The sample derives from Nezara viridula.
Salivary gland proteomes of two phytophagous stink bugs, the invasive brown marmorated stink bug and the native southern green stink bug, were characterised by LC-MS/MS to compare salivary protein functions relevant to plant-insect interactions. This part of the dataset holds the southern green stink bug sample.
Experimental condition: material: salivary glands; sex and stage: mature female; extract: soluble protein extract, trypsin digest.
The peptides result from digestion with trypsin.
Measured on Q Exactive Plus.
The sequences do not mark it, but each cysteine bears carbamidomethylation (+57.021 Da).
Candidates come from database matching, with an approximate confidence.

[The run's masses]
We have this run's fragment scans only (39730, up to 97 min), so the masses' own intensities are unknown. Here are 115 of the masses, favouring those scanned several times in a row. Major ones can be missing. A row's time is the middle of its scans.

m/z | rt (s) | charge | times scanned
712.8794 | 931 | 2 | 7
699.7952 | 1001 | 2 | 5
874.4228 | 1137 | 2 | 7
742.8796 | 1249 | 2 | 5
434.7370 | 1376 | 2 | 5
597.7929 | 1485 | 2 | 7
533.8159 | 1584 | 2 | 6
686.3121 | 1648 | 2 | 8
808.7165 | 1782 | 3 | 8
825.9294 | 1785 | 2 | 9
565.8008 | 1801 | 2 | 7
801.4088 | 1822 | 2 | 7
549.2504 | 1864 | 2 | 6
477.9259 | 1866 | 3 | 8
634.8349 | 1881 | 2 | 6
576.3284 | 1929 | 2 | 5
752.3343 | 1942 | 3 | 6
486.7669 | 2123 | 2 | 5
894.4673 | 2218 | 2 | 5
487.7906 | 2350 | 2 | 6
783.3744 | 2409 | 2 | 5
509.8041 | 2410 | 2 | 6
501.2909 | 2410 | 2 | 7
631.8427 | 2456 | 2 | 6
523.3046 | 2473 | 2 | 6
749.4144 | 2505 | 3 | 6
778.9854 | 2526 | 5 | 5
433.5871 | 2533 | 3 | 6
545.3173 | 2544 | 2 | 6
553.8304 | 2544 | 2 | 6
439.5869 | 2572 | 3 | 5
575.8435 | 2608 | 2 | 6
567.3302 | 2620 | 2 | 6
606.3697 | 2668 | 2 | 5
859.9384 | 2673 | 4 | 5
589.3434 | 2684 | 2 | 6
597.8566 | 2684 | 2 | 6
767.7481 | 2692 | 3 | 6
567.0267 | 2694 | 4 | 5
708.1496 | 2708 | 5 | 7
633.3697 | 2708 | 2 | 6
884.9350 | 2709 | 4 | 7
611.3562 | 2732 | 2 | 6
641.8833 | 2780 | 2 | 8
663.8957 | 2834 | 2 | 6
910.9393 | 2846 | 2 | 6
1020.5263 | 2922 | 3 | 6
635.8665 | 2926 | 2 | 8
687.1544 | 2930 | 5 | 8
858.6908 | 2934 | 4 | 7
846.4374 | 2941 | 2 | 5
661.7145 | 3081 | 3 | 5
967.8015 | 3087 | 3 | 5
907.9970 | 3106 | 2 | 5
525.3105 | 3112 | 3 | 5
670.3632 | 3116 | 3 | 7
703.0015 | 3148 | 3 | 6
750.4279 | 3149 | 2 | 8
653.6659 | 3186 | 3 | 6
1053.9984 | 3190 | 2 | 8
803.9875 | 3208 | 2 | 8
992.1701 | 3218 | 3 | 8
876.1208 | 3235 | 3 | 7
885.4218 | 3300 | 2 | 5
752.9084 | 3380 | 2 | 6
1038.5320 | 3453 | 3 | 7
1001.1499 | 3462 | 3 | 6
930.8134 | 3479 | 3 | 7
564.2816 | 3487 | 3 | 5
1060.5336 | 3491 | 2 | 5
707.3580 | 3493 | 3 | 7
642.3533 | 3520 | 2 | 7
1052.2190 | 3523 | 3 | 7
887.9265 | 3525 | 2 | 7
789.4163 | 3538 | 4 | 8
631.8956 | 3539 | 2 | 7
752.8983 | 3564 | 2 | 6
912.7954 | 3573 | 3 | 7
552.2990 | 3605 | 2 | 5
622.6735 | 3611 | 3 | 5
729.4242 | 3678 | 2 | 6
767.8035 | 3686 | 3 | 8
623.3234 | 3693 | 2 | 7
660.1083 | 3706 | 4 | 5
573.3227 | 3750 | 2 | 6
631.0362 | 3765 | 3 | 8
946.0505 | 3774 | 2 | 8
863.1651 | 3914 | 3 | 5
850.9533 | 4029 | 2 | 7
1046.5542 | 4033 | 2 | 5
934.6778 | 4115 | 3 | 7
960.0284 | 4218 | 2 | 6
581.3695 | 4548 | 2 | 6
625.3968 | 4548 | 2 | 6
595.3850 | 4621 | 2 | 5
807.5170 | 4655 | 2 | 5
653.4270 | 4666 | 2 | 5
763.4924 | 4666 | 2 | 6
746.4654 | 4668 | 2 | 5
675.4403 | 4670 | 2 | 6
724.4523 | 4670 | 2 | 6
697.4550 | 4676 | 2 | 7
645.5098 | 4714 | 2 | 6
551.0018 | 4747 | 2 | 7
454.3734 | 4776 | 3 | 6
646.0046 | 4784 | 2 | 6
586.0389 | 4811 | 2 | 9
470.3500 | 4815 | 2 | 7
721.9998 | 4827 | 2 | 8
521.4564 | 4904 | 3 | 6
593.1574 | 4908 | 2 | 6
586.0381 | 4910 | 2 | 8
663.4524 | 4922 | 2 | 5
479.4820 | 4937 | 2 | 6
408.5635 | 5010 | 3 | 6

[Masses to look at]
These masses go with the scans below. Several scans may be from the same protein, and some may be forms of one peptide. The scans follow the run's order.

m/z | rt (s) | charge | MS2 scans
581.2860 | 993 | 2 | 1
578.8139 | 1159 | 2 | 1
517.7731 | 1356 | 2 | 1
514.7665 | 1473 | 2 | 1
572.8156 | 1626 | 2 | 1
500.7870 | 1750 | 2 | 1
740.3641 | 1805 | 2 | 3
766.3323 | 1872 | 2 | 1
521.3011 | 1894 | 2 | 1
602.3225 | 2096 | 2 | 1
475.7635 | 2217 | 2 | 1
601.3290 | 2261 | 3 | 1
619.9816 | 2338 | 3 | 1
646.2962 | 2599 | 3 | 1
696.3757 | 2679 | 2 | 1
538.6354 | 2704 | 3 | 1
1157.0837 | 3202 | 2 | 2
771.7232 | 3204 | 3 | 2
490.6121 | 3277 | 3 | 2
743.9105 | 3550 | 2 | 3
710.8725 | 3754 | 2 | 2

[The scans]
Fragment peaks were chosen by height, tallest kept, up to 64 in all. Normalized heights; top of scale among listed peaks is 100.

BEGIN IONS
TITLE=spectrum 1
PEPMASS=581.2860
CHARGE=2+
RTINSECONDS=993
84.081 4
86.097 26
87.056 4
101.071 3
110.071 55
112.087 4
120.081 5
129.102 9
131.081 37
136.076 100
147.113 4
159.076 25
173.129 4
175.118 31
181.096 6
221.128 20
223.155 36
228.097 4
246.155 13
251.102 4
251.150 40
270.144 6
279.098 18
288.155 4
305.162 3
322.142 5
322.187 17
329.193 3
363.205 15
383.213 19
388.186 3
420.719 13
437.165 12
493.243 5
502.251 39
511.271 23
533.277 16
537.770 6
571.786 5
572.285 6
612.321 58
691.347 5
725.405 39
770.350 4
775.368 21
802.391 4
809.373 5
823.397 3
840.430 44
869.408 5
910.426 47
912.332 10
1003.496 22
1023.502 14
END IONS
Ion assignments: 175.118 y1 +R | 246.155 y2 +A | 383.213 y3 +H | 511.271 y4 +Q | 612.321 y5 +T | 725.405 y6 +L | 363.205 y6²⁺ | 840.430 y7 +D | 420.719 y7²⁺ | 1003.496 y8 +Y | 502.251 y8²⁺ | 537.770 y9²⁺ +A | 159.076 b2 +SA | 322.142 b3 +Y | 437.165 b4 +D | 823.397 y7-NH3 | 493.243 y8-H2O²⁺ | 131.081 a2 | 572.285 p-H2O²⁺ | 251.102 internal YD-CO | 279.098 internal YD | 86.097 immonium L/I | 101.071 immonium Q | 110.071 immonium H | 112.087 immonium R-NH3 | 136.076 immonium Y
Possible sequences:
* SAYDLTQHAR, probability 99%
Protein: Glycine--tRNA ligase (NEZAVI_LOCUS5821, A0A9P0H530)

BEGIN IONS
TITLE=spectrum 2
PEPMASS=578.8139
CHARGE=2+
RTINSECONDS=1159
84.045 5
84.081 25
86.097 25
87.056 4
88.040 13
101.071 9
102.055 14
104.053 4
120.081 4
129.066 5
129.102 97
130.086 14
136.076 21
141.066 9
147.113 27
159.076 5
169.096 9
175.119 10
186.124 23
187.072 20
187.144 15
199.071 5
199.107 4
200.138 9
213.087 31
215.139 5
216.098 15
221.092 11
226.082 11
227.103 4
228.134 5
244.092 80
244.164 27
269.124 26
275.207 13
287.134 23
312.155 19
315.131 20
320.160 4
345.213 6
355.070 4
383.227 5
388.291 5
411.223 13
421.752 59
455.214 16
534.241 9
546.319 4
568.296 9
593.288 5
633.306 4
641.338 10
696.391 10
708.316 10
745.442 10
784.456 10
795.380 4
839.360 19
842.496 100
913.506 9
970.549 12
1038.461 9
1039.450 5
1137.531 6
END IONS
Ion assignments: 147.113 y1 +K | 275.207 y2 +K | 388.291 y3 +I | 745.442 y6 +ELD | 842.496 y7 +P | 421.752 y7²⁺ | 970.549 y9 +GA | 187.072 b2 +AD | 244.092 b3 +G | 315.131 b4 +A | 129.102 y1-H2O | 130.086 y1-NH3 | 226.082 b3-H2O | 159.076 a2 | 216.098 a3 | 287.134 a4 | 101.071 internal GA-CO | 129.066 internal GA | 169.096 internal AP | 199.107 internal PE-CO | 227.103 internal PE | 411.223 internal APEL | 455.214 internal PELD | 568.296 internal PELDI | 696.391 internal PELDIK | 84.045 immonium E-H2O | 84.081 immonium K-NH3 | 86.097 immonium L/I | 88.040 immonium D | 102.055 immonium E
Possible sequences:
* ADGAPELDIKK, probability 99%
Protein: Glycine--tRNA ligase (NEZAVI_LOCUS5821, A0A9P0H530)

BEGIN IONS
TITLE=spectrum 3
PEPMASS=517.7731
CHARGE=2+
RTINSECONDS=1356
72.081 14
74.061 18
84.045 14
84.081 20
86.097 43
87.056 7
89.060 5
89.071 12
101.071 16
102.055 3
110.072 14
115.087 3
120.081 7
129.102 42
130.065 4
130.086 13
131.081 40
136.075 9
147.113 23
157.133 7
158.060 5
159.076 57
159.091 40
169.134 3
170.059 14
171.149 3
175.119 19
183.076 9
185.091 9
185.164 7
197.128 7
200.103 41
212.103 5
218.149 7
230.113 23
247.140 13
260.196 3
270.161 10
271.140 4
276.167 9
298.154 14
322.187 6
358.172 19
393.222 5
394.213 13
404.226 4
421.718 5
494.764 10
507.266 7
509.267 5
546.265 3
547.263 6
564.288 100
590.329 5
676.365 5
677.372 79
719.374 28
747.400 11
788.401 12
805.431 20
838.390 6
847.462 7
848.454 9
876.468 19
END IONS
Ion assignments: 175.119 y1 +R | 322.187 y2 +F | 393.222 y3 +A | 507.266 y4 +N | 564.288 y5 +G | 677.372 y6 +I | 805.431 y7 +Q | 876.468 y8 +A | 159.076 b2 +SA | 230.113 b3 +A | 358.172 b4 +Q | 547.263 y5-NH3 | 788.401 y7-NH3 | 212.103 b3-H2O | 131.081 a2 | 200.103 internal AQ | 271.140 internal AAQ | 84.045 immonium Q-NH3 | 86.097 immonium L/I | 87.056 immonium N | 101.071 immonium Q | 120.081 immonium F
Possible sequences:
* SAAQIGNAFR, probability 99%
Protein: Glycine--tRNA ligase (NEZAVI_LOCUS5821, A0A9P0H530)

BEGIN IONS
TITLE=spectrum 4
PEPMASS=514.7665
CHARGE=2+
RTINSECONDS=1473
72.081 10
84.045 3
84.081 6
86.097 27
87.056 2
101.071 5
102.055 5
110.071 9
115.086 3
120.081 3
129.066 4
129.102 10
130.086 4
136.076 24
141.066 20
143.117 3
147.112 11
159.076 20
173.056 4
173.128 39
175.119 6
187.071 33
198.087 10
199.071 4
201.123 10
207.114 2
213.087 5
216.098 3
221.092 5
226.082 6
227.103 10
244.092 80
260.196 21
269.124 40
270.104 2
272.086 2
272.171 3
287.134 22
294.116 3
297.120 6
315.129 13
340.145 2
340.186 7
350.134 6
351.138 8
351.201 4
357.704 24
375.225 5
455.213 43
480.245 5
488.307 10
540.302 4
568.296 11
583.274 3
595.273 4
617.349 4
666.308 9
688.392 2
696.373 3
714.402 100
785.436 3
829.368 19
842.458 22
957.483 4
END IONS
Relative to scan 2, this peptide measures about 128.09 Da lighter. Shared peaks include scan 2's b2, b3, b4 and y1. Shifted by that mass, divided by the ion's charge: that scan's y3 to 260.196 (y2 here), y6 to 617.349 (y5 here), y7 to 714.402 (y6 here), y7²⁺ to 357.704 (y6²⁺ here), y9 to 842.458 (y8 here).
Ion assignments: 147.112 y1 +K | 260.196 y2 +I | 375.225 y3 +D | 488.307 y4 +L | 617.349 y5 +E | 714.402 y6 +P | 357.704 y6²⁺ | 785.436 y7 +A | 842.458 y8 +G | 957.483 y9 +D | 187.071 b2 +AD | 244.092 b3 +G | 315.129 b4 +A | 129.102 y1-H2O | 130.086 y1-NH3 | 226.082 b3-H2O | 297.120 b4-H2O | 159.076 a2 | 216.098 a3 | 287.134 a4 | 101.071 internal GA-CO | 129.066 internal GA | 173.056 internal DG | 227.103 internal PE | 340.186 internal PEL | 455.213 internal PELD | 568.296 internal PELDI | 84.045 immonium E-H2O | 84.081 immonium K-NH3 | 86.097 immonium L/I | 102.055 immonium E
Possible sequences:
* ADGAPELDIK, probability 99%
Protein: Glycine--tRNA ligase (NEZAVI_LOCUS5821, A0A9P0H530)

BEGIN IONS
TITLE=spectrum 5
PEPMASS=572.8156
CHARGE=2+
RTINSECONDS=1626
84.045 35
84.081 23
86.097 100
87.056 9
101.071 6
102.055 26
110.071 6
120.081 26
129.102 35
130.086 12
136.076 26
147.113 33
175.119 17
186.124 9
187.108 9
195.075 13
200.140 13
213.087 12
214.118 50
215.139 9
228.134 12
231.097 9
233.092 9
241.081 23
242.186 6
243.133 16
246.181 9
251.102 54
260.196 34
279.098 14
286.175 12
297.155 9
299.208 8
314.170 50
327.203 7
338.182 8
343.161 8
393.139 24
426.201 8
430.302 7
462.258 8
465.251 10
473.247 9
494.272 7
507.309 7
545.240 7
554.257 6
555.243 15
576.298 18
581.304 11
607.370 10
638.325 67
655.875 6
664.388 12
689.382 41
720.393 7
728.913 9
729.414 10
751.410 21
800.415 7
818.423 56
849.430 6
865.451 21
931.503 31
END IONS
Ion assignments: 147.113 y1 +K | 246.181 y2 +V | 462.258 y4 +SE | 576.298 y5 +N | 689.382 y6 +I | 818.423 y7 +E | 931.503 y8 +L | 214.118 b3 +GGV | 327.203 b4 +L | 129.102 y1-H2O | 130.086 y1-NH3 | 800.415 y7-H2O | 87.056 a2 | 186.124 a3 | 299.208 a4 | 84.045 immonium E-H2O | 84.081 immonium K-NH3 | 86.097 immonium L/I | 102.055 immonium E
Possible sequences:
* GGVLEINSEVK, probability 99%
Protein: Uncharacterized protein (NEZAVI_LOCUS2566, A0A9P0E0N0)

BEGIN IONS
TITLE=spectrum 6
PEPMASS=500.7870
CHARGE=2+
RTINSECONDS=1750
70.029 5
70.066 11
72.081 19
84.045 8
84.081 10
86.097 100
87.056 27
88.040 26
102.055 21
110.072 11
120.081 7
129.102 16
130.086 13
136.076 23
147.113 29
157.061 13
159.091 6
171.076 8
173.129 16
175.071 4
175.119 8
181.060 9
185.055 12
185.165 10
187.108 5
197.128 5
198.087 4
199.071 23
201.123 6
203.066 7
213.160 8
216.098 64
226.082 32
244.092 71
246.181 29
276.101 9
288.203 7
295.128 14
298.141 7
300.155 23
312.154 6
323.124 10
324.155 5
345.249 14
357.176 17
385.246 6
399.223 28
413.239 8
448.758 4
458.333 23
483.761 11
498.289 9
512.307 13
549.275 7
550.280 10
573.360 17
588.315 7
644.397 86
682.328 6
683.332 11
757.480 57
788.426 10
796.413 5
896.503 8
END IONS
Ion assignments: 147.113 y1 +K | 246.181 y2 +V | 345.249 y3 +V | 458.333 y4 +I | 573.360 y5 +D | 644.397 y6 +A | 757.480 y7 +I | 244.092 b2 +NE | 357.176 b3 +I | 129.102 y1-H2O | 130.086 y1-NH3 | 226.082 b2-H2O | 87.056 a1 | 216.098 a2 | 185.165 internal IV-CO | 213.160 internal IV | 300.155 internal IAD | 399.223 internal ADIV | 413.239 internal IADI | 72.081 immonium V | 84.045 immonium E-H2O | 84.081 immonium K-NH3 | 86.097 immonium L/I | 88.040 immonium D | 102.055 immonium E
Possible sequences:
* NEIADIVVK, probability 99%
Protein: Glycine--tRNA ligase (NEZAVI_LOCUS5821, A0A9P0H530)

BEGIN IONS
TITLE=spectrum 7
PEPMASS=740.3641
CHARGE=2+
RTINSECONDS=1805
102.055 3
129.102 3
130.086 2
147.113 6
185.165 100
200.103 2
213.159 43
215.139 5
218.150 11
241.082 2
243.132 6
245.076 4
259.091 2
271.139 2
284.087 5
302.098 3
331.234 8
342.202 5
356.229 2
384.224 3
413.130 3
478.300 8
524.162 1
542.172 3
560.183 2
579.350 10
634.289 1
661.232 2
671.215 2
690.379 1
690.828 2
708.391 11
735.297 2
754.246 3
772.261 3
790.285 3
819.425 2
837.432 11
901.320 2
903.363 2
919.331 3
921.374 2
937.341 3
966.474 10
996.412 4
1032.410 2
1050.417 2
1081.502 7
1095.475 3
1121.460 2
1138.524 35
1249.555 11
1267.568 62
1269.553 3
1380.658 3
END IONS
Ion assignments: 147.113 y1 +K | 218.150 y2 +A | 331.234 y3 +L | 478.300 y4 +F | 579.350 y5 +T | 708.391 y6 +E | 837.432 y7 +E | 966.474 y8 +E | 1081.502 y9 +D | 1138.524 y10 +G | 1267.568 y11 +E | 634.289 y11²⁺ | 1380.658 y12 +I | 690.828 y12²⁺ | 213.159 b2 +VI | 342.202 b3 +E | 129.102 y1-H2O | 130.086 y1-NH3 | 690.379 y6-H2O | 819.425 y7-H2O | 1249.555 y11-H2O | 185.165 a2 | 215.139 internal IE-CO | 241.082 internal EE-H2O | 243.132 internal IE | 245.076 internal DE | 259.091 internal EE | 284.087 internal EGD-H2O | 302.098 internal EGD | 102.055 immonium E
Possible sequences:
* VIEGDEEETFLAK, probability 99%
Protein: Uncharacterized protein (NEZAVI_LOCUS2566, A0A9P0E0N0)

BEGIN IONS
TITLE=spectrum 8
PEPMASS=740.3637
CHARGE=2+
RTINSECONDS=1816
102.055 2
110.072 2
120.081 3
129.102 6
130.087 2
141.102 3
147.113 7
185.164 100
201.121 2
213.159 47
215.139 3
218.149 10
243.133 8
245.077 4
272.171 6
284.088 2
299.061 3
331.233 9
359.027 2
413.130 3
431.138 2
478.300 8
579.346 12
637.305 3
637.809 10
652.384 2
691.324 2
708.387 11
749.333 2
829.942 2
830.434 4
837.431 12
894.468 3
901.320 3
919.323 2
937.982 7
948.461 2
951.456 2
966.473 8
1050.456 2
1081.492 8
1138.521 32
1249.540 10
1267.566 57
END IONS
Same precursor as scan 7 and at about the same time. Shared peaks include that scan's y4, y5, y6, y7, y8, y9, y10 and y11.
Ion assignments: 147.113 y1 +K | 218.149 y2 +A | 331.233 y3 +L | 478.300 y4 +F | 579.346 y5 +T | 708.387 y6 +E | 837.431 y7 +E | 966.473 y8 +E | 1081.492 y9 +D | 1138.521 y10 +G | 1267.566 y11 +E | 213.159 b2 +VI | 129.102 y1-H2O | 130.087 y1-NH3 | 201.121 y2-NH3 | 948.461 y8-H2O | 1249.540 y11-H2O | 185.164 a2 | 215.139 internal IE-CO | 243.133 internal IE | 245.077 internal DE | 431.138 internal EGDE | 102.055 immonium E | 120.081 immonium F
Possible sequences:
* VIEGDEEETFLAK, probability 99%
Protein: Uncharacterized protein (NEZAVI_LOCUS2566, A0A9P0E0N0)

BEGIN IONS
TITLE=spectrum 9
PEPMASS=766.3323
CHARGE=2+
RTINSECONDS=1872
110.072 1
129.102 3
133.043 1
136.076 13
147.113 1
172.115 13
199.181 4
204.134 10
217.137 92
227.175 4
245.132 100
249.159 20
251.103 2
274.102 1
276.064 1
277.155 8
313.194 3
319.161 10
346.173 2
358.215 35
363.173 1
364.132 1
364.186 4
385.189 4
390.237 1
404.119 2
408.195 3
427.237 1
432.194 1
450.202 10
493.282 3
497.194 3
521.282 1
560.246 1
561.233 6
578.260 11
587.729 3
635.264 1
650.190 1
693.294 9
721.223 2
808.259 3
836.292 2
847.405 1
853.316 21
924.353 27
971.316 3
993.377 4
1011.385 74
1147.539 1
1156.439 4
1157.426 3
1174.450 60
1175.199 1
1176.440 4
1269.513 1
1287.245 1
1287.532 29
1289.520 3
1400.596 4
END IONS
Ion assignments: 147.113 y1 +K | 204.134 y2 +G | 319.161 y3 +D | 450.202 y4 +M | 578.260 y5 +Q | 853.316 y7 +CD | 924.353 y8 +A | 1011.385 y9 +S | 1174.450 y10 +Y | 587.729 y10²⁺ | 1287.532 y11 +L | 245.132 b2 +ML | 358.215 b3 +L | 521.282 b4 +Y | 129.102 y1-H2O | 432.194 y4-H2O | 560.246 y5-H2O | 561.233 y5-NH3 | 836.292 y7-NH3 | 993.377 y9-H2O | 497.194 y9-H2O²⁺ | 1156.439 y10-H2O | 1157.426 y10-NH3 | 1269.513 y11-H2O | 635.264 y11-H2O²⁺ | 217.137 a2 | 493.282 a4 | 199.181 internal LL-CO | 227.175 internal LL | 249.159 internal LY-CO | 251.103 internal YS | 276.064 internal CD | 277.155 internal LY | 346.173 internal LYS-H2O | 364.186 internal LYS | 390.237 internal LLY | 133.043 immonium C(cam) | 136.076 immonium Y
Possible sequences:
* MLLYSACDQMDGK, probability 99%
Protein: Glycine--tRNA ligase (NEZAVI_LOCUS5821, A0A9P0H530)

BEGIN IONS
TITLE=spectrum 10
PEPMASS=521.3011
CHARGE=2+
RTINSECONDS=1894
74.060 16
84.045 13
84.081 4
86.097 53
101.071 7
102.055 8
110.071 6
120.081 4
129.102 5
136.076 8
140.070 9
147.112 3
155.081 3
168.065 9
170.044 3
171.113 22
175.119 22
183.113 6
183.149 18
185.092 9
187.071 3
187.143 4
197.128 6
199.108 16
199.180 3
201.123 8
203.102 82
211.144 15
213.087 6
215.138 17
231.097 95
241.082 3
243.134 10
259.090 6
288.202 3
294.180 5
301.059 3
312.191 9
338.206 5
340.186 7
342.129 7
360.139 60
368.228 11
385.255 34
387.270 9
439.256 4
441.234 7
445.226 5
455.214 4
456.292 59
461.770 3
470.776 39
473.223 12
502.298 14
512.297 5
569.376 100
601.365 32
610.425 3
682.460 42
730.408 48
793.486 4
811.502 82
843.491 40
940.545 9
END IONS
Ion assignments: 175.119 y1 +R | 288.202 y2 +L | 385.255 y3 +P | 456.292 y4 +A | 569.376 y5 +L | 682.460 y6 +I | 811.502 y7 +E | 940.545 y8 +E | 470.776 y8²⁺ | 231.097 b2 +TE | 360.139 b3 +E | 473.223 b4 +I | 368.228 y3-NH3 | 793.486 y7-H2O | 461.770 y8-H2O²⁺ | 213.087 b2-H2O | 342.129 b3-H2O | 455.214 b4-H2O | 74.060 a1 | 203.102 a2 | 445.226 a4 | 512.297 p-H2O²⁺ | 183.149 internal PL-CO | 211.144 internal PL | 215.138 internal EI-CO | 241.082 internal EE-H2O | 243.134 internal EI | 259.090 internal EE | 84.045 immonium E-H2O | 86.097 immonium L/I | 102.055 immonium E
Possible sequences:
* TEEILAPLR, probability 99%
Protein: Glycine--tRNA ligase (NEZAVI_LOCUS5821, A0A9P0H530)

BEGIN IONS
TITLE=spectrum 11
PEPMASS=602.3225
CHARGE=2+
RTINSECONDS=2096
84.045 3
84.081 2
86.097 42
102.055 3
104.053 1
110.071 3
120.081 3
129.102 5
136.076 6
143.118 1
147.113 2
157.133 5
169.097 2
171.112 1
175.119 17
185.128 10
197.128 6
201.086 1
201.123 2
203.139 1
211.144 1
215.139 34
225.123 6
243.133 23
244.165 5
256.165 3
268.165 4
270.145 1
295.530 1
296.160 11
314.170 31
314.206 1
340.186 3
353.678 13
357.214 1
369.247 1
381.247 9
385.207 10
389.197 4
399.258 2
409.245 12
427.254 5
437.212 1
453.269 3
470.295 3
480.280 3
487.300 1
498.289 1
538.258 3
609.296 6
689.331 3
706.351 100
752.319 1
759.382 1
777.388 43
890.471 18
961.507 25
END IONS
Ion assignments: 175.119 y1 +R | 437.212 y3 +FD | 538.258 y4 +T | 609.296 y5 +A | 706.351 y6 +P | 353.678 y6²⁺ | 777.388 y7 +A | 389.197 y7²⁺ | 890.471 y8 +L | 961.507 y9 +A | 243.133 b2 +EL | 314.170 b3 +A | 427.254 b4 +L | 498.289 b5 +A | 759.382 y7-H2O | 225.123 b2-H2O | 296.160 b3-H2O | 409.245 b4-H2O | 480.280 b5-H2O | 102.055 a1 | 215.139 a2 | 399.258 a4 | 470.295 a5 | 157.133 internal LA-CO | 169.097 internal AP | 185.128 internal LA | 256.165 internal ALA | 270.145 internal PAT | 369.247 internal LALA | 84.045 immonium E-H2O | 86.097 immonium L/I | 120.081 immonium F
Possible sequences:
* ELALAPATFDR, probability 99%
Protein: Glycine--tRNA ligase (NEZAVI_LOCUS5821, A0A9P0H530)

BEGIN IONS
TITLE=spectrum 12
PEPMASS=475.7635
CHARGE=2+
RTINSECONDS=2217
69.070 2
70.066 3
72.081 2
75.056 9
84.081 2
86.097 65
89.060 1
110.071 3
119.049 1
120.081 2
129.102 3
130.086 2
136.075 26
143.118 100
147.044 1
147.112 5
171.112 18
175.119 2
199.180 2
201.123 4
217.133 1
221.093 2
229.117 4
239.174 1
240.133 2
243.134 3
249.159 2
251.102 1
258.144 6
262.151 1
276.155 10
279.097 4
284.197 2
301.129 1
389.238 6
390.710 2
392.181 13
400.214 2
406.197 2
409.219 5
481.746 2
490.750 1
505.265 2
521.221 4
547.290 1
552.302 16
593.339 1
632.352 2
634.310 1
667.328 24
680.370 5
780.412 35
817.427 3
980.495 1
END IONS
Ion assignments: 147.112 y1 +K | 276.155 y2 +E | 389.238 y3 +L | 552.302 y4 +Y | 667.328 y5 +D | 780.412 y6 +I | 390.710 y6²⁺ | 171.112 b2 +GI | 284.197 b3 +I | 129.102 y1-H2O | 130.086 y1-NH3 | 258.144 y2-H2O | 143.118 a2 | 201.123 internal ID-CO | 229.117 internal ID | 243.134 internal LE | 251.102 internal DY-CO | 279.097 internal DY | 392.181 internal IDY | 406.197 internal YLE | 505.265 internal IIDY | 521.221 internal DYLE | 84.081 immonium K-NH3 | 86.097 immonium L/I | 136.075 immonium Y
Possible sequences:
* GIIDYLEK, probability 99%
Protein: Glycine--tRNA ligase (NEZAVI_LOCUS5821, A0A9P0H530)
Probable second peptide in the scan: YGLLYHSSFLAR, 3+, precursor 476.26. Ions: 175.119 y1 | 221.093 b2 | 593.339 y5 | 680.370 y6 | 817.427 y7 | 980.495 y8

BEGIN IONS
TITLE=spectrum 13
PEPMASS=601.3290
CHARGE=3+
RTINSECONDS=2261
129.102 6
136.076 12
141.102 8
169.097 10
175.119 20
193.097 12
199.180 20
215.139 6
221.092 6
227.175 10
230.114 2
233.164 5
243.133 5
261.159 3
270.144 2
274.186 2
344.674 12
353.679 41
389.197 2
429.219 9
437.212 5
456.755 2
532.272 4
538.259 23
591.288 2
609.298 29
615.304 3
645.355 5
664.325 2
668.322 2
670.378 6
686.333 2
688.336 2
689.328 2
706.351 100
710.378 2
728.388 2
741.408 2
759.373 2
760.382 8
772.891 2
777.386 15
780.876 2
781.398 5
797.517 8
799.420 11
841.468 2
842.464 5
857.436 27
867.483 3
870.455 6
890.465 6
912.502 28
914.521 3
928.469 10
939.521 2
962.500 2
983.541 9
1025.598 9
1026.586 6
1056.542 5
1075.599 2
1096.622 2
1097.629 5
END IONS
Against scan 11, this peptide measures about 598.33 Da heavier. Shared peaks include scan 11's y3, y4, y5, y6, y6²⁺, y7, y7²⁺ and y8. Moved by the same mass: that scan's b2 to 841.468 (b7 here), b3 to 912.502 (b8 here), b5 to 1096.622 (b10 here).
Ion assignments: 175.119 y1 +R | 437.212 y3 +FD | 538.259 y4 +T | 609.298 y5 +A | 706.351 y6 +P | 353.679 y6²⁺ | 777.386 y7 +A | 389.197 y7²⁺ | 890.465 y8 +L | 227.175 b2 +IL | 728.388 b6 | 841.468 b7 +L | 912.502 b8 +A | 456.755 b8²⁺ | 1096.622 b10 +LA | 591.288 y5-H2O | 688.336 y6-H2O | 689.328 y6-NH3 | 344.674 y6-H2O²⁺ | 759.373 y7-H2O | 710.378 b6-H2O | 199.180 a2 | 141.102 internal AP-CO | 169.097 internal AP | 215.139 internal LE-CO | 243.133 internal LE | 270.144 internal PAT
Possible sequences:
* ILEDKELALAPATFDR, probability 99%
Protein: Glycine--tRNA ligase (NEZAVI_LOCUS5821, A0A9P0H530)
Probable second peptide in the scan: GYISSQLQAPDLEEVR, 3+, precursor 602.31. Ions: 221.092 b2 | 274.186 y2 | 532.272 y4 | 645.355 y5 | 760.382 y6 | 857.436 y7 | 928.469 y8

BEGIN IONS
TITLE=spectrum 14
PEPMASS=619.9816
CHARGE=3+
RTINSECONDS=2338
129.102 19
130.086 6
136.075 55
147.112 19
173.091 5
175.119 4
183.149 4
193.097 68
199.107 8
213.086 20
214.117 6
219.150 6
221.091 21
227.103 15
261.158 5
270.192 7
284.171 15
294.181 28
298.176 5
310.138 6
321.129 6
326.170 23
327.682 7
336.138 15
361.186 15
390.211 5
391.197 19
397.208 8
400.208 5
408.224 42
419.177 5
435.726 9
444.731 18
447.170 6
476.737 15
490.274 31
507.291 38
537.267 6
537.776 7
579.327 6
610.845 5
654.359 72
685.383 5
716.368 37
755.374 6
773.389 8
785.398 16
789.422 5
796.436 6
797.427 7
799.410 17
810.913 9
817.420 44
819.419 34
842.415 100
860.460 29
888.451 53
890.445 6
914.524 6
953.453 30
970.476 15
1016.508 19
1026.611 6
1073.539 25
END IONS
Ion assignments: 147.112 y1 +K | 294.181 y2 +F | 408.224 y3 +N | 507.291 y4 +V | 654.359 y5 +F | 327.682 y5²⁺ | 785.398 y6 +M | 842.415 y7 +G | 970.476 y8 +Q | 819.419 y14²⁺ | 221.091 b2 +GY | 490.274 b4 +LR | 716.368 b6 +PE | 817.420 b7 +T | 888.451 b8 +A | 444.731 b8²⁺ | 1016.508 b9 +Q | 1073.539 b10 +G | 537.267 b10²⁺ | 129.102 y1-H2O | 130.086 y1-NH3 | 390.211 y3-H2O | 391.197 y3-NH3 | 953.453 y8-NH3 | 810.913 y14-NH3²⁺ | 799.410 b7-H2O | 400.208 b7-H2O²⁺ | 435.726 b8-H2O²⁺ | 193.097 a2 | 789.422 a7 | 860.460 a8 | 173.091 internal TA | 199.107 internal PE-CO | 214.117 internal VN | 227.103 internal PE | 270.192 internal LR | 336.138 internal GMF | 361.186 internal FVN | 136.075 immonium Y
Possible sequences:
* GYLRPETAQGMFVNFK, probability 99%
Protein: Glycine--tRNA ligase (NEZAVI_LOCUS5821, A0A9P0H530)

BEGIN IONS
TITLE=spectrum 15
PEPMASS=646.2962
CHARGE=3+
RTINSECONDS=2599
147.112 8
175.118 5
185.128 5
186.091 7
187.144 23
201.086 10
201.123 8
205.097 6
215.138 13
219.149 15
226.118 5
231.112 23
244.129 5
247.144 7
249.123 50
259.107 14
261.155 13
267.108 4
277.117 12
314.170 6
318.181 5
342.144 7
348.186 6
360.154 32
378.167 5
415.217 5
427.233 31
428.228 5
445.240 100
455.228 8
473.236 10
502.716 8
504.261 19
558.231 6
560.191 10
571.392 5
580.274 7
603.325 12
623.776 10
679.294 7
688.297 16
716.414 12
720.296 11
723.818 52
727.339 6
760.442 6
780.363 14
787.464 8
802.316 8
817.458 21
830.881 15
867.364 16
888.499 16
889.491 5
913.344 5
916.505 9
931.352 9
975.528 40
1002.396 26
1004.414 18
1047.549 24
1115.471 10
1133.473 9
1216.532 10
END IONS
Ion assignments: 147.112 y1 +K | 261.155 y2 +N | 348.186 y3 +S | 445.240 y4 +P | 720.296 y6 +CD | 867.364 y7 +F | 1004.414 y8 +H | 502.716 y8²⁺ | 1133.473 y9 +E | 623.776 y10²⁺ +I | 688.297 y11²⁺ +E | 723.818 y12²⁺ +A | 780.363 y13²⁺ +L | 830.881 y14²⁺ +T | 277.117 b2 +EF | 378.167 b3 +T | 244.129 y2-NH3 | 427.233 y4-H2O | 558.231 y9-H2O²⁺ | 679.294 y11-H2O²⁺ | 259.107 b2-H2O | 360.154 b3-H2O | 473.236 b4-H2O | 249.123 a2 | 185.128 internal LA | 187.144 internal TL-CO | 201.086 internal AE | 215.138 internal TL | 267.108 internal EH | 314.170 internal LAE | 415.217 internal TLAE | 560.191 internal HFCD
Possible sequences:
* EFTLAEIEHFCDPSNK, probability 99%
Protein: Glycine--tRNA ligase (NEZAVI_LOCUS5821, A0A9P0H530)

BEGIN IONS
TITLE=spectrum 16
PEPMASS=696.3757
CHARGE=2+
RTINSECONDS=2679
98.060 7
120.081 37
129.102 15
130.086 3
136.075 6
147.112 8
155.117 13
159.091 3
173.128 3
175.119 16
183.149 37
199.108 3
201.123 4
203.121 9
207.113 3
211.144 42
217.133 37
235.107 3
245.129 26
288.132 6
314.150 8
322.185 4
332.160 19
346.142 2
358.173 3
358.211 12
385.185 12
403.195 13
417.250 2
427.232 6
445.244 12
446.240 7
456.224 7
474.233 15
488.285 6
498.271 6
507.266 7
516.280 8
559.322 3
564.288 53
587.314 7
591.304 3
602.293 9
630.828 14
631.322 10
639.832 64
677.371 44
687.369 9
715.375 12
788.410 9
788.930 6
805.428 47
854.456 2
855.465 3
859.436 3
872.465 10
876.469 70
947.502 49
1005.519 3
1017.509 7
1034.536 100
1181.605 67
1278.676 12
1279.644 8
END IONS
Relative to scan 3, the neutral mass is about 357.21 Da heavier. Shared peaks include scan 3's y1, y2, y4, y5, y6, y7 and y8. Shifted by that mass: that scan's b2 to 516.280 (b5 here), b3 to 587.314 (b6 here), b4 to 715.375 (b7 here).
Ion assignments: 175.119 y1 +R | 322.185 y2 +F | 507.266 y4 +NA | 564.288 y5 +G | 677.371 y6 +I | 805.428 y7 +Q | 876.469 y8 +A | 947.502 y9 +A | 1034.536 y10 +S | 1181.605 y11 +F | 591.304 y11²⁺ | 639.832 y12²⁺ +P | 211.144 b2 +LP | 358.211 b3 +F | 445.244 b4 +S | 516.280 b5 +A | 587.314 b6 +A | 715.375 b7 +Q | 788.410 y7-NH3 | 859.436 y8-NH3 | 1017.509 y10-NH3 | 630.828 y12-H2O²⁺ | 631.322 y12-NH3²⁺ | 427.232 b4-H2O | 498.271 b5-H2O | 183.149 a2 | 417.250 a4 | 488.285 a5 | 559.322 a6 | 687.369 p-H2O²⁺ | 207.113 internal FS-CO | 217.133 internal PF-CO | 235.107 internal FS | 245.129 internal PF | 314.150 internal PFS-H2O | 332.160 internal PFS | 358.173 internal SAAQ | 403.195 internal PFSA | 474.233 internal PFSAA | 602.293 internal PFSAAQ | 120.081 immonium F
Possible sequences:
* LPFSAAQIGNAFR, probability 99%
Protein: Glycine--tRNA ligase (NEZAVI_LOCUS5821, A0A9P0H530)

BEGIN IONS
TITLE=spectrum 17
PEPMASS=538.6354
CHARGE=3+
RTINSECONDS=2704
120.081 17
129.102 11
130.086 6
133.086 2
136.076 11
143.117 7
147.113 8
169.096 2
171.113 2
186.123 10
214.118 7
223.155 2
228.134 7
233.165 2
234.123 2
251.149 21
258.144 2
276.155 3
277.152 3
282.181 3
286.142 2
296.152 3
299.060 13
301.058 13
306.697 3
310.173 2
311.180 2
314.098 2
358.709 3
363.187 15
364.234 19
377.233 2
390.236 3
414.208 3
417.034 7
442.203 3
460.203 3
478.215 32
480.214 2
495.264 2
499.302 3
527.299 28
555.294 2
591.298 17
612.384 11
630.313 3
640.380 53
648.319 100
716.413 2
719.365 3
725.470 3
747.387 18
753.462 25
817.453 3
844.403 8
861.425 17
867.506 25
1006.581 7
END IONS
Ion assignments: 147.113 y1 +K | 276.155 y2 +E | 363.187 y3 +S | 478.215 y4 +D | 591.298 y5 +I | 296.152 y5²⁺ | 648.319 y6 +G | 747.387 y7 +V | 861.425 y8 +N | 251.149 b2 +IH | 364.234 b3 +L | 527.299 b4 +Y | 640.380 b5 +L | 753.462 b6 +L | 377.233 b6²⁺ | 867.506 b7 +N | 129.102 y1-H2O | 130.086 y1-NH3 | 258.144 y2-H2O | 460.203 y4-H2O | 630.313 y6-H2O | 844.403 y8-NH3 | 223.155 a2 | 499.302 a4 | 612.384 a5 | 725.470 a6 | 143.117 internal GI-CO | 171.113 internal GI | 186.123 internal NV-CO | 214.118 internal NV | 228.134 internal LN | 277.152 internal LY | 390.236 internal LYL | 136.076 immonium Y
Possible sequences:
* IHLYLLNVGIDSEK, probability 99%
Protein: Glycine--tRNA ligase (NEZAVI_LOCUS5821, A0A9P0H530)

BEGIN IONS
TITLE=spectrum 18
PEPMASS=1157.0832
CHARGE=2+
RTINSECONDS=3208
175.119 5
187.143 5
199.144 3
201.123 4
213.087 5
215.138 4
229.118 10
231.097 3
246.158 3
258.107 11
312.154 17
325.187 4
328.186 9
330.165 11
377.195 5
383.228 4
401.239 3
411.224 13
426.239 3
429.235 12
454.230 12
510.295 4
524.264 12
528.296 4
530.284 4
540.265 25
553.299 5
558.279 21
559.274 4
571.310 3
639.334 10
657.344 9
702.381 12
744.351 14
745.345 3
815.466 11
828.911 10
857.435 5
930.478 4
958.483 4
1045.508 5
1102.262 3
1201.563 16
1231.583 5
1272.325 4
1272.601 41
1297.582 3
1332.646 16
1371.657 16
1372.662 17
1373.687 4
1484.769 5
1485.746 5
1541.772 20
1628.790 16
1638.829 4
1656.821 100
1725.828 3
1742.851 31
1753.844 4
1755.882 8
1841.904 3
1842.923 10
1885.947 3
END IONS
Ion assignments: 175.119 y1 +R | 246.158 y2 +A | 377.195 y3 +M | 524.264 y4 +F | 744.351 y6 +GY | 857.435 y7 +L | 958.483 y8 +T | 1201.563 y10 +NE | 1272.601 y11 +A | 1371.657 y12 +V | 1484.769 y13 +L | 1541.772 y14 +G | 1628.790 y15 +S | 1742.851 y16 +N | 1841.904 y17 +V | 215.138 b2 +TI | 571.310 b6 | 1725.828 y16-NH3 | 454.230 b5-H2O | 553.299 b6-H2O | 187.143 a2 | 258.107 internal GEA | 1372.662 y12+i
Possible sequences:
* TIGEAVNSGLVANETLGYFMAR, probability 99%
Protein: Glycine--tRNA ligase (NEZAVI_LOCUS5821, A0A9P0H530)
Probable second peptide in the scan: ETVVEVPNITWDDIGGLDNVK, 2+, precursor 1157.08. Ions: 231.097 b2 | 330.165 b3 | 429.235 b4 | 558.279 b5 | 657.344 b6 | 702.381 y7 | 815.466 y8 | 1045.508 y10 | 1332.646 y12 | 1656.821 y15 | 1755.882 y16

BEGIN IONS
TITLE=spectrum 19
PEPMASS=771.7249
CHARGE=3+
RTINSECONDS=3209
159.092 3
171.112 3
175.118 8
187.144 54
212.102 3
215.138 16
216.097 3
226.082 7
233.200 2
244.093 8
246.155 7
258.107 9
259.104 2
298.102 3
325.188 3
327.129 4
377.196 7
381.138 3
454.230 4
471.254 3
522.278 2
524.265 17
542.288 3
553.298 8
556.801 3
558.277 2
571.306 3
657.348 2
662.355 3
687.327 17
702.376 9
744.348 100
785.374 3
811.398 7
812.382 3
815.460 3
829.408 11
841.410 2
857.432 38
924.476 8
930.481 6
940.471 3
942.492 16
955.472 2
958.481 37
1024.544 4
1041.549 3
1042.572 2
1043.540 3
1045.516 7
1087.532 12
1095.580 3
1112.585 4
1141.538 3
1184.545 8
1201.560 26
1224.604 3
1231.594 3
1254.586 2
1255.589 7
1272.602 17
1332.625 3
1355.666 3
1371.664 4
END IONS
Same neutral mass as scan 18, at another charge and at about the same time. Recurring here: scan 18's y3, y4, y6, y7, y8, y10, y11 and y12.
Ion assignments: 175.118 y1 +R | 246.155 y2 +A | 377.196 y3 +M | 524.265 y4 +F | 687.327 y5 +Y | 744.348 y6 +G | 857.432 y7 +L | 958.481 y8 +T | 1087.532 y9 +E | 1201.560 y10 +N | 1272.602 y11 +A | 1371.664 y12 +V | 215.138 b2 +TI | 571.306 b6 | 829.408 b9 +NSG | 942.492 b10 +L | 1041.549 b11 +V | 1112.585 b12 +A | 1355.666 b14 +NE | 940.471 y8-H2O | 1184.545 y10-NH3 | 1254.586 y11-H2O | 1255.589 y11-NH3 | 454.230 b5-H2O | 553.298 b6-H2O | 811.398 b9-H2O | 812.382 b9-NH3 | 924.476 b10-H2O | 1024.544 b11-NH3 | 1095.580 b12-NH3 | 187.144 a2 | 171.112 internal IG | 216.097 internal NE-CO | 226.082 internal NE-H2O | 244.093 internal NE | 258.107 internal GEA | 259.104 internal NSG
Possible sequences:
* TIGEAVNSGLVANETLGYFMAR, probability 99%
Protein: Glycine--tRNA ligase (NEZAVI_LOCUS5821, A0A9P0H530)
Probable second peptide in the scan: ETVVEVPNITWDDIGGLDNVK, 3+, precursor 771.72. Ions: 558.277 b5 | 657.348 b6 | 702.376 y7 | 815.460 y8 | 930.481 y9 | 1045.516 y10 | 1231.594 y11

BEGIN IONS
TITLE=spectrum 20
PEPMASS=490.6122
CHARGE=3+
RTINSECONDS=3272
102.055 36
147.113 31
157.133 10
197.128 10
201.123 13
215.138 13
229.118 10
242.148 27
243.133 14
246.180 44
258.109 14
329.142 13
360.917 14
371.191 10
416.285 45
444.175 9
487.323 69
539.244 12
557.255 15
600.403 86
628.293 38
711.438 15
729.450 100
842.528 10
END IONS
Ion assignments: 147.113 y1 +K | 246.180 y2 +V | 416.285 y4 +GL | 487.323 y5 +A | 600.403 y6 +L | 729.450 y7 +E | 842.528 y8 +L | 229.118 b2 +LD | 557.255 b6 | 628.293 b7 +A | 711.438 y7-H2O | 539.244 b6-H2O | 201.123 a2 | 215.138 internal LE-CO | 242.148 internal LAG | 243.133 internal LE | 258.109 internal AEG | 371.191 internal ELAG | 102.055 immonium E
Possible sequences:
* LDAEGAALELAGLVK, probability 99%
Protein: Uncharacterized protein (NEZAVI_LOCUS2566, A0A9P0E0N0)

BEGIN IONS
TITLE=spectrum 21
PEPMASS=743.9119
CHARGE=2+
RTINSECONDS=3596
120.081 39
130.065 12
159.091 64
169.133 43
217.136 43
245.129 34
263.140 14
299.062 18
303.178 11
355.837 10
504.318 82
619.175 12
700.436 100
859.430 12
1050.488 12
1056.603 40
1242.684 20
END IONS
Ion assignments: 504.318 y4 | 700.436 y6 +PV | 1056.603 y10 | 1242.684 y11 +W | 245.129 b2 +LM | 217.136 a2 | 120.081 immonium F | 159.091 immonium W
Possible sequences:
* LMWGEGIPVPFLK, probability 90%
Protein: HSac2 domain-containing protein (NEZAVI_LOCUS6454, A0A9P0H6R5)

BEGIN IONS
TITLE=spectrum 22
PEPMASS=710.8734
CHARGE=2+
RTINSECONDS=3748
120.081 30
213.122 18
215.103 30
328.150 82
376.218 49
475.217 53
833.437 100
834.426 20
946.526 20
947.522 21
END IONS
Ion assignments: 376.218 y4 | 833.437 y8 | 946.526 y9 +L | 213.122 b2 +(ac)-AV | 328.150 b3 +D | 475.217 b4 +F | 215.103 internal VD | 120.081 immonium F | 947.522 y9+i
Possible sequences:
* (ac)-AVDFLSQLESAAK, probability 90%
Protein: Exportin-4 (NEZAVI_LOCUS11175, A0A9P0HHP9)

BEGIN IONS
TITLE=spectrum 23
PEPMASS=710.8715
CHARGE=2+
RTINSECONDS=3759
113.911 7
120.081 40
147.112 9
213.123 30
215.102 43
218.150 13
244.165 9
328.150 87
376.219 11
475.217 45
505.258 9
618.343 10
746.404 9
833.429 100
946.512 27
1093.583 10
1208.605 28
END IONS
The same precursor as scan 22 and at about the same time. The peaks in common include scan 22's b2, b3, b4, y4, y8 and y9.
Ion assignments: 147.112 y1 +K | 218.150 y2 +A | 376.219 y4 +SA | 505.258 y5 +E | 618.343 y6 +L | 746.404 y7 +Q | 833.429 y8 +S | 946.512 y9 +L | 1093.583 y10 +F | 1208.605 y11 +D | 213.123 b2 +(ac)-AV | 328.150 b3 +D | 475.217 b4 +F | 215.102 internal VD | 120.081 immonium F
Possible sequences:
* (ac)-AVDFLSQLESAAK, probability 99%
Protein: Exportin-4 (NEZAVI_LOCUS11175, A0A9P0HHP9)

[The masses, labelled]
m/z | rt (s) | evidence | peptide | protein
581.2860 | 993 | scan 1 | SAYDLTQHAR | Glycine--tRNA ligase (A0A9P0H530)
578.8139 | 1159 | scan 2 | ADGAPELDIKK | Glycine--tRNA ligase (A0A9P0H530)
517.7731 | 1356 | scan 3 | SAAQIGNAFR | Glycine--tRNA ligase (A0A9P0H530)
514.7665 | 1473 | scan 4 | ADGAPELDIK | Glycine--tRNA ligase (A0A9P0H530)
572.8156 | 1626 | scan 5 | GGVLEINSEVK | Uncharacterized protein (A0A9P0E0N0)
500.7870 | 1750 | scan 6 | NEIADIVVK | Glycine--tRNA ligase (A0A9P0H530)
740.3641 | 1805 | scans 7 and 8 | VIEGDEEETFLAK | Uncharacterized protein (A0A9P0E0N0)
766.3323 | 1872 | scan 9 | MLLYSACDQMDGK | Glycine--tRNA ligase (A0A9P0H530)
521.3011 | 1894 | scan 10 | TEEILAPLR | Glycine--tRNA ligase (A0A9P0H530)
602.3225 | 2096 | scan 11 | ELALAPATFDR | Glycine--tRNA ligase (A0A9P0H530)
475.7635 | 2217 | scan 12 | GIIDYLEK | Glycine--tRNA ligase (A0A9P0H530)
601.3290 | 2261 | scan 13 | ILEDKELALAPATFDR | Glycine--tRNA ligase (A0A9P0H530)
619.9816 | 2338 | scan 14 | GYLRPETAQGMFVNFK | Glycine--tRNA ligase (A0A9P0H530)
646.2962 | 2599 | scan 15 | EFTLAEIEHFCDPSNK | Glycine--tRNA ligase (A0A9P0H530)
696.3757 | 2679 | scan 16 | LPFSAAQIGNAFR | Glycine--tRNA ligase (A0A9P0H530)
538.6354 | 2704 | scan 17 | IHLYLLNVGIDSEK | Glycine--tRNA ligase (A0A9P0H530)
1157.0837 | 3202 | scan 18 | TIGEAVNSGLVANETLGYFMAR | Glycine--tRNA ligase (A0A9P0H530)
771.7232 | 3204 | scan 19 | TIGEAVNSGLVANETLGYFMAR | Glycine--tRNA ligase (A0A9P0H530)
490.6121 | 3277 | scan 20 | LDAEGAALELAGLVK | Uncharacterized protein (A0A9P0E0N0)
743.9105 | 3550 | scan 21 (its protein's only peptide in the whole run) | LMWGEGIPVPFLK | HSac2 domain-containing protein (A0A9P0H6R5) (rests on one peptide)
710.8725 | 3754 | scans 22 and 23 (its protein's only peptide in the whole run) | (ac)-AVDFLSQLESAAK | Exportin-4 (A0A9P0HHP9) (rests on one peptide)

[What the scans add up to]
- Scans 1, 2, 3, 4, 6, 9, 10, 11, 12, 13, 14, 15, 16, 17, 18 and 19: 15 peptides of Glycine--tRNA ligase (NEZAVI_LOCUS5821, A0A9P0H530). These scans cover residues 59-67, 82-92, 103-118, 234-242, 291-306, 316-328, 342-357, 370-382, 388-423, 462-471 and 511-518 of its 730 residues.
- Scans 5, 7, 8 and 20: 3 peptides of Uncharacterized protein (NEZAVI_LOCUS2566, A0A9P0E0N0). These scans cover residues 307-332 and 337-349 of its 393 residues.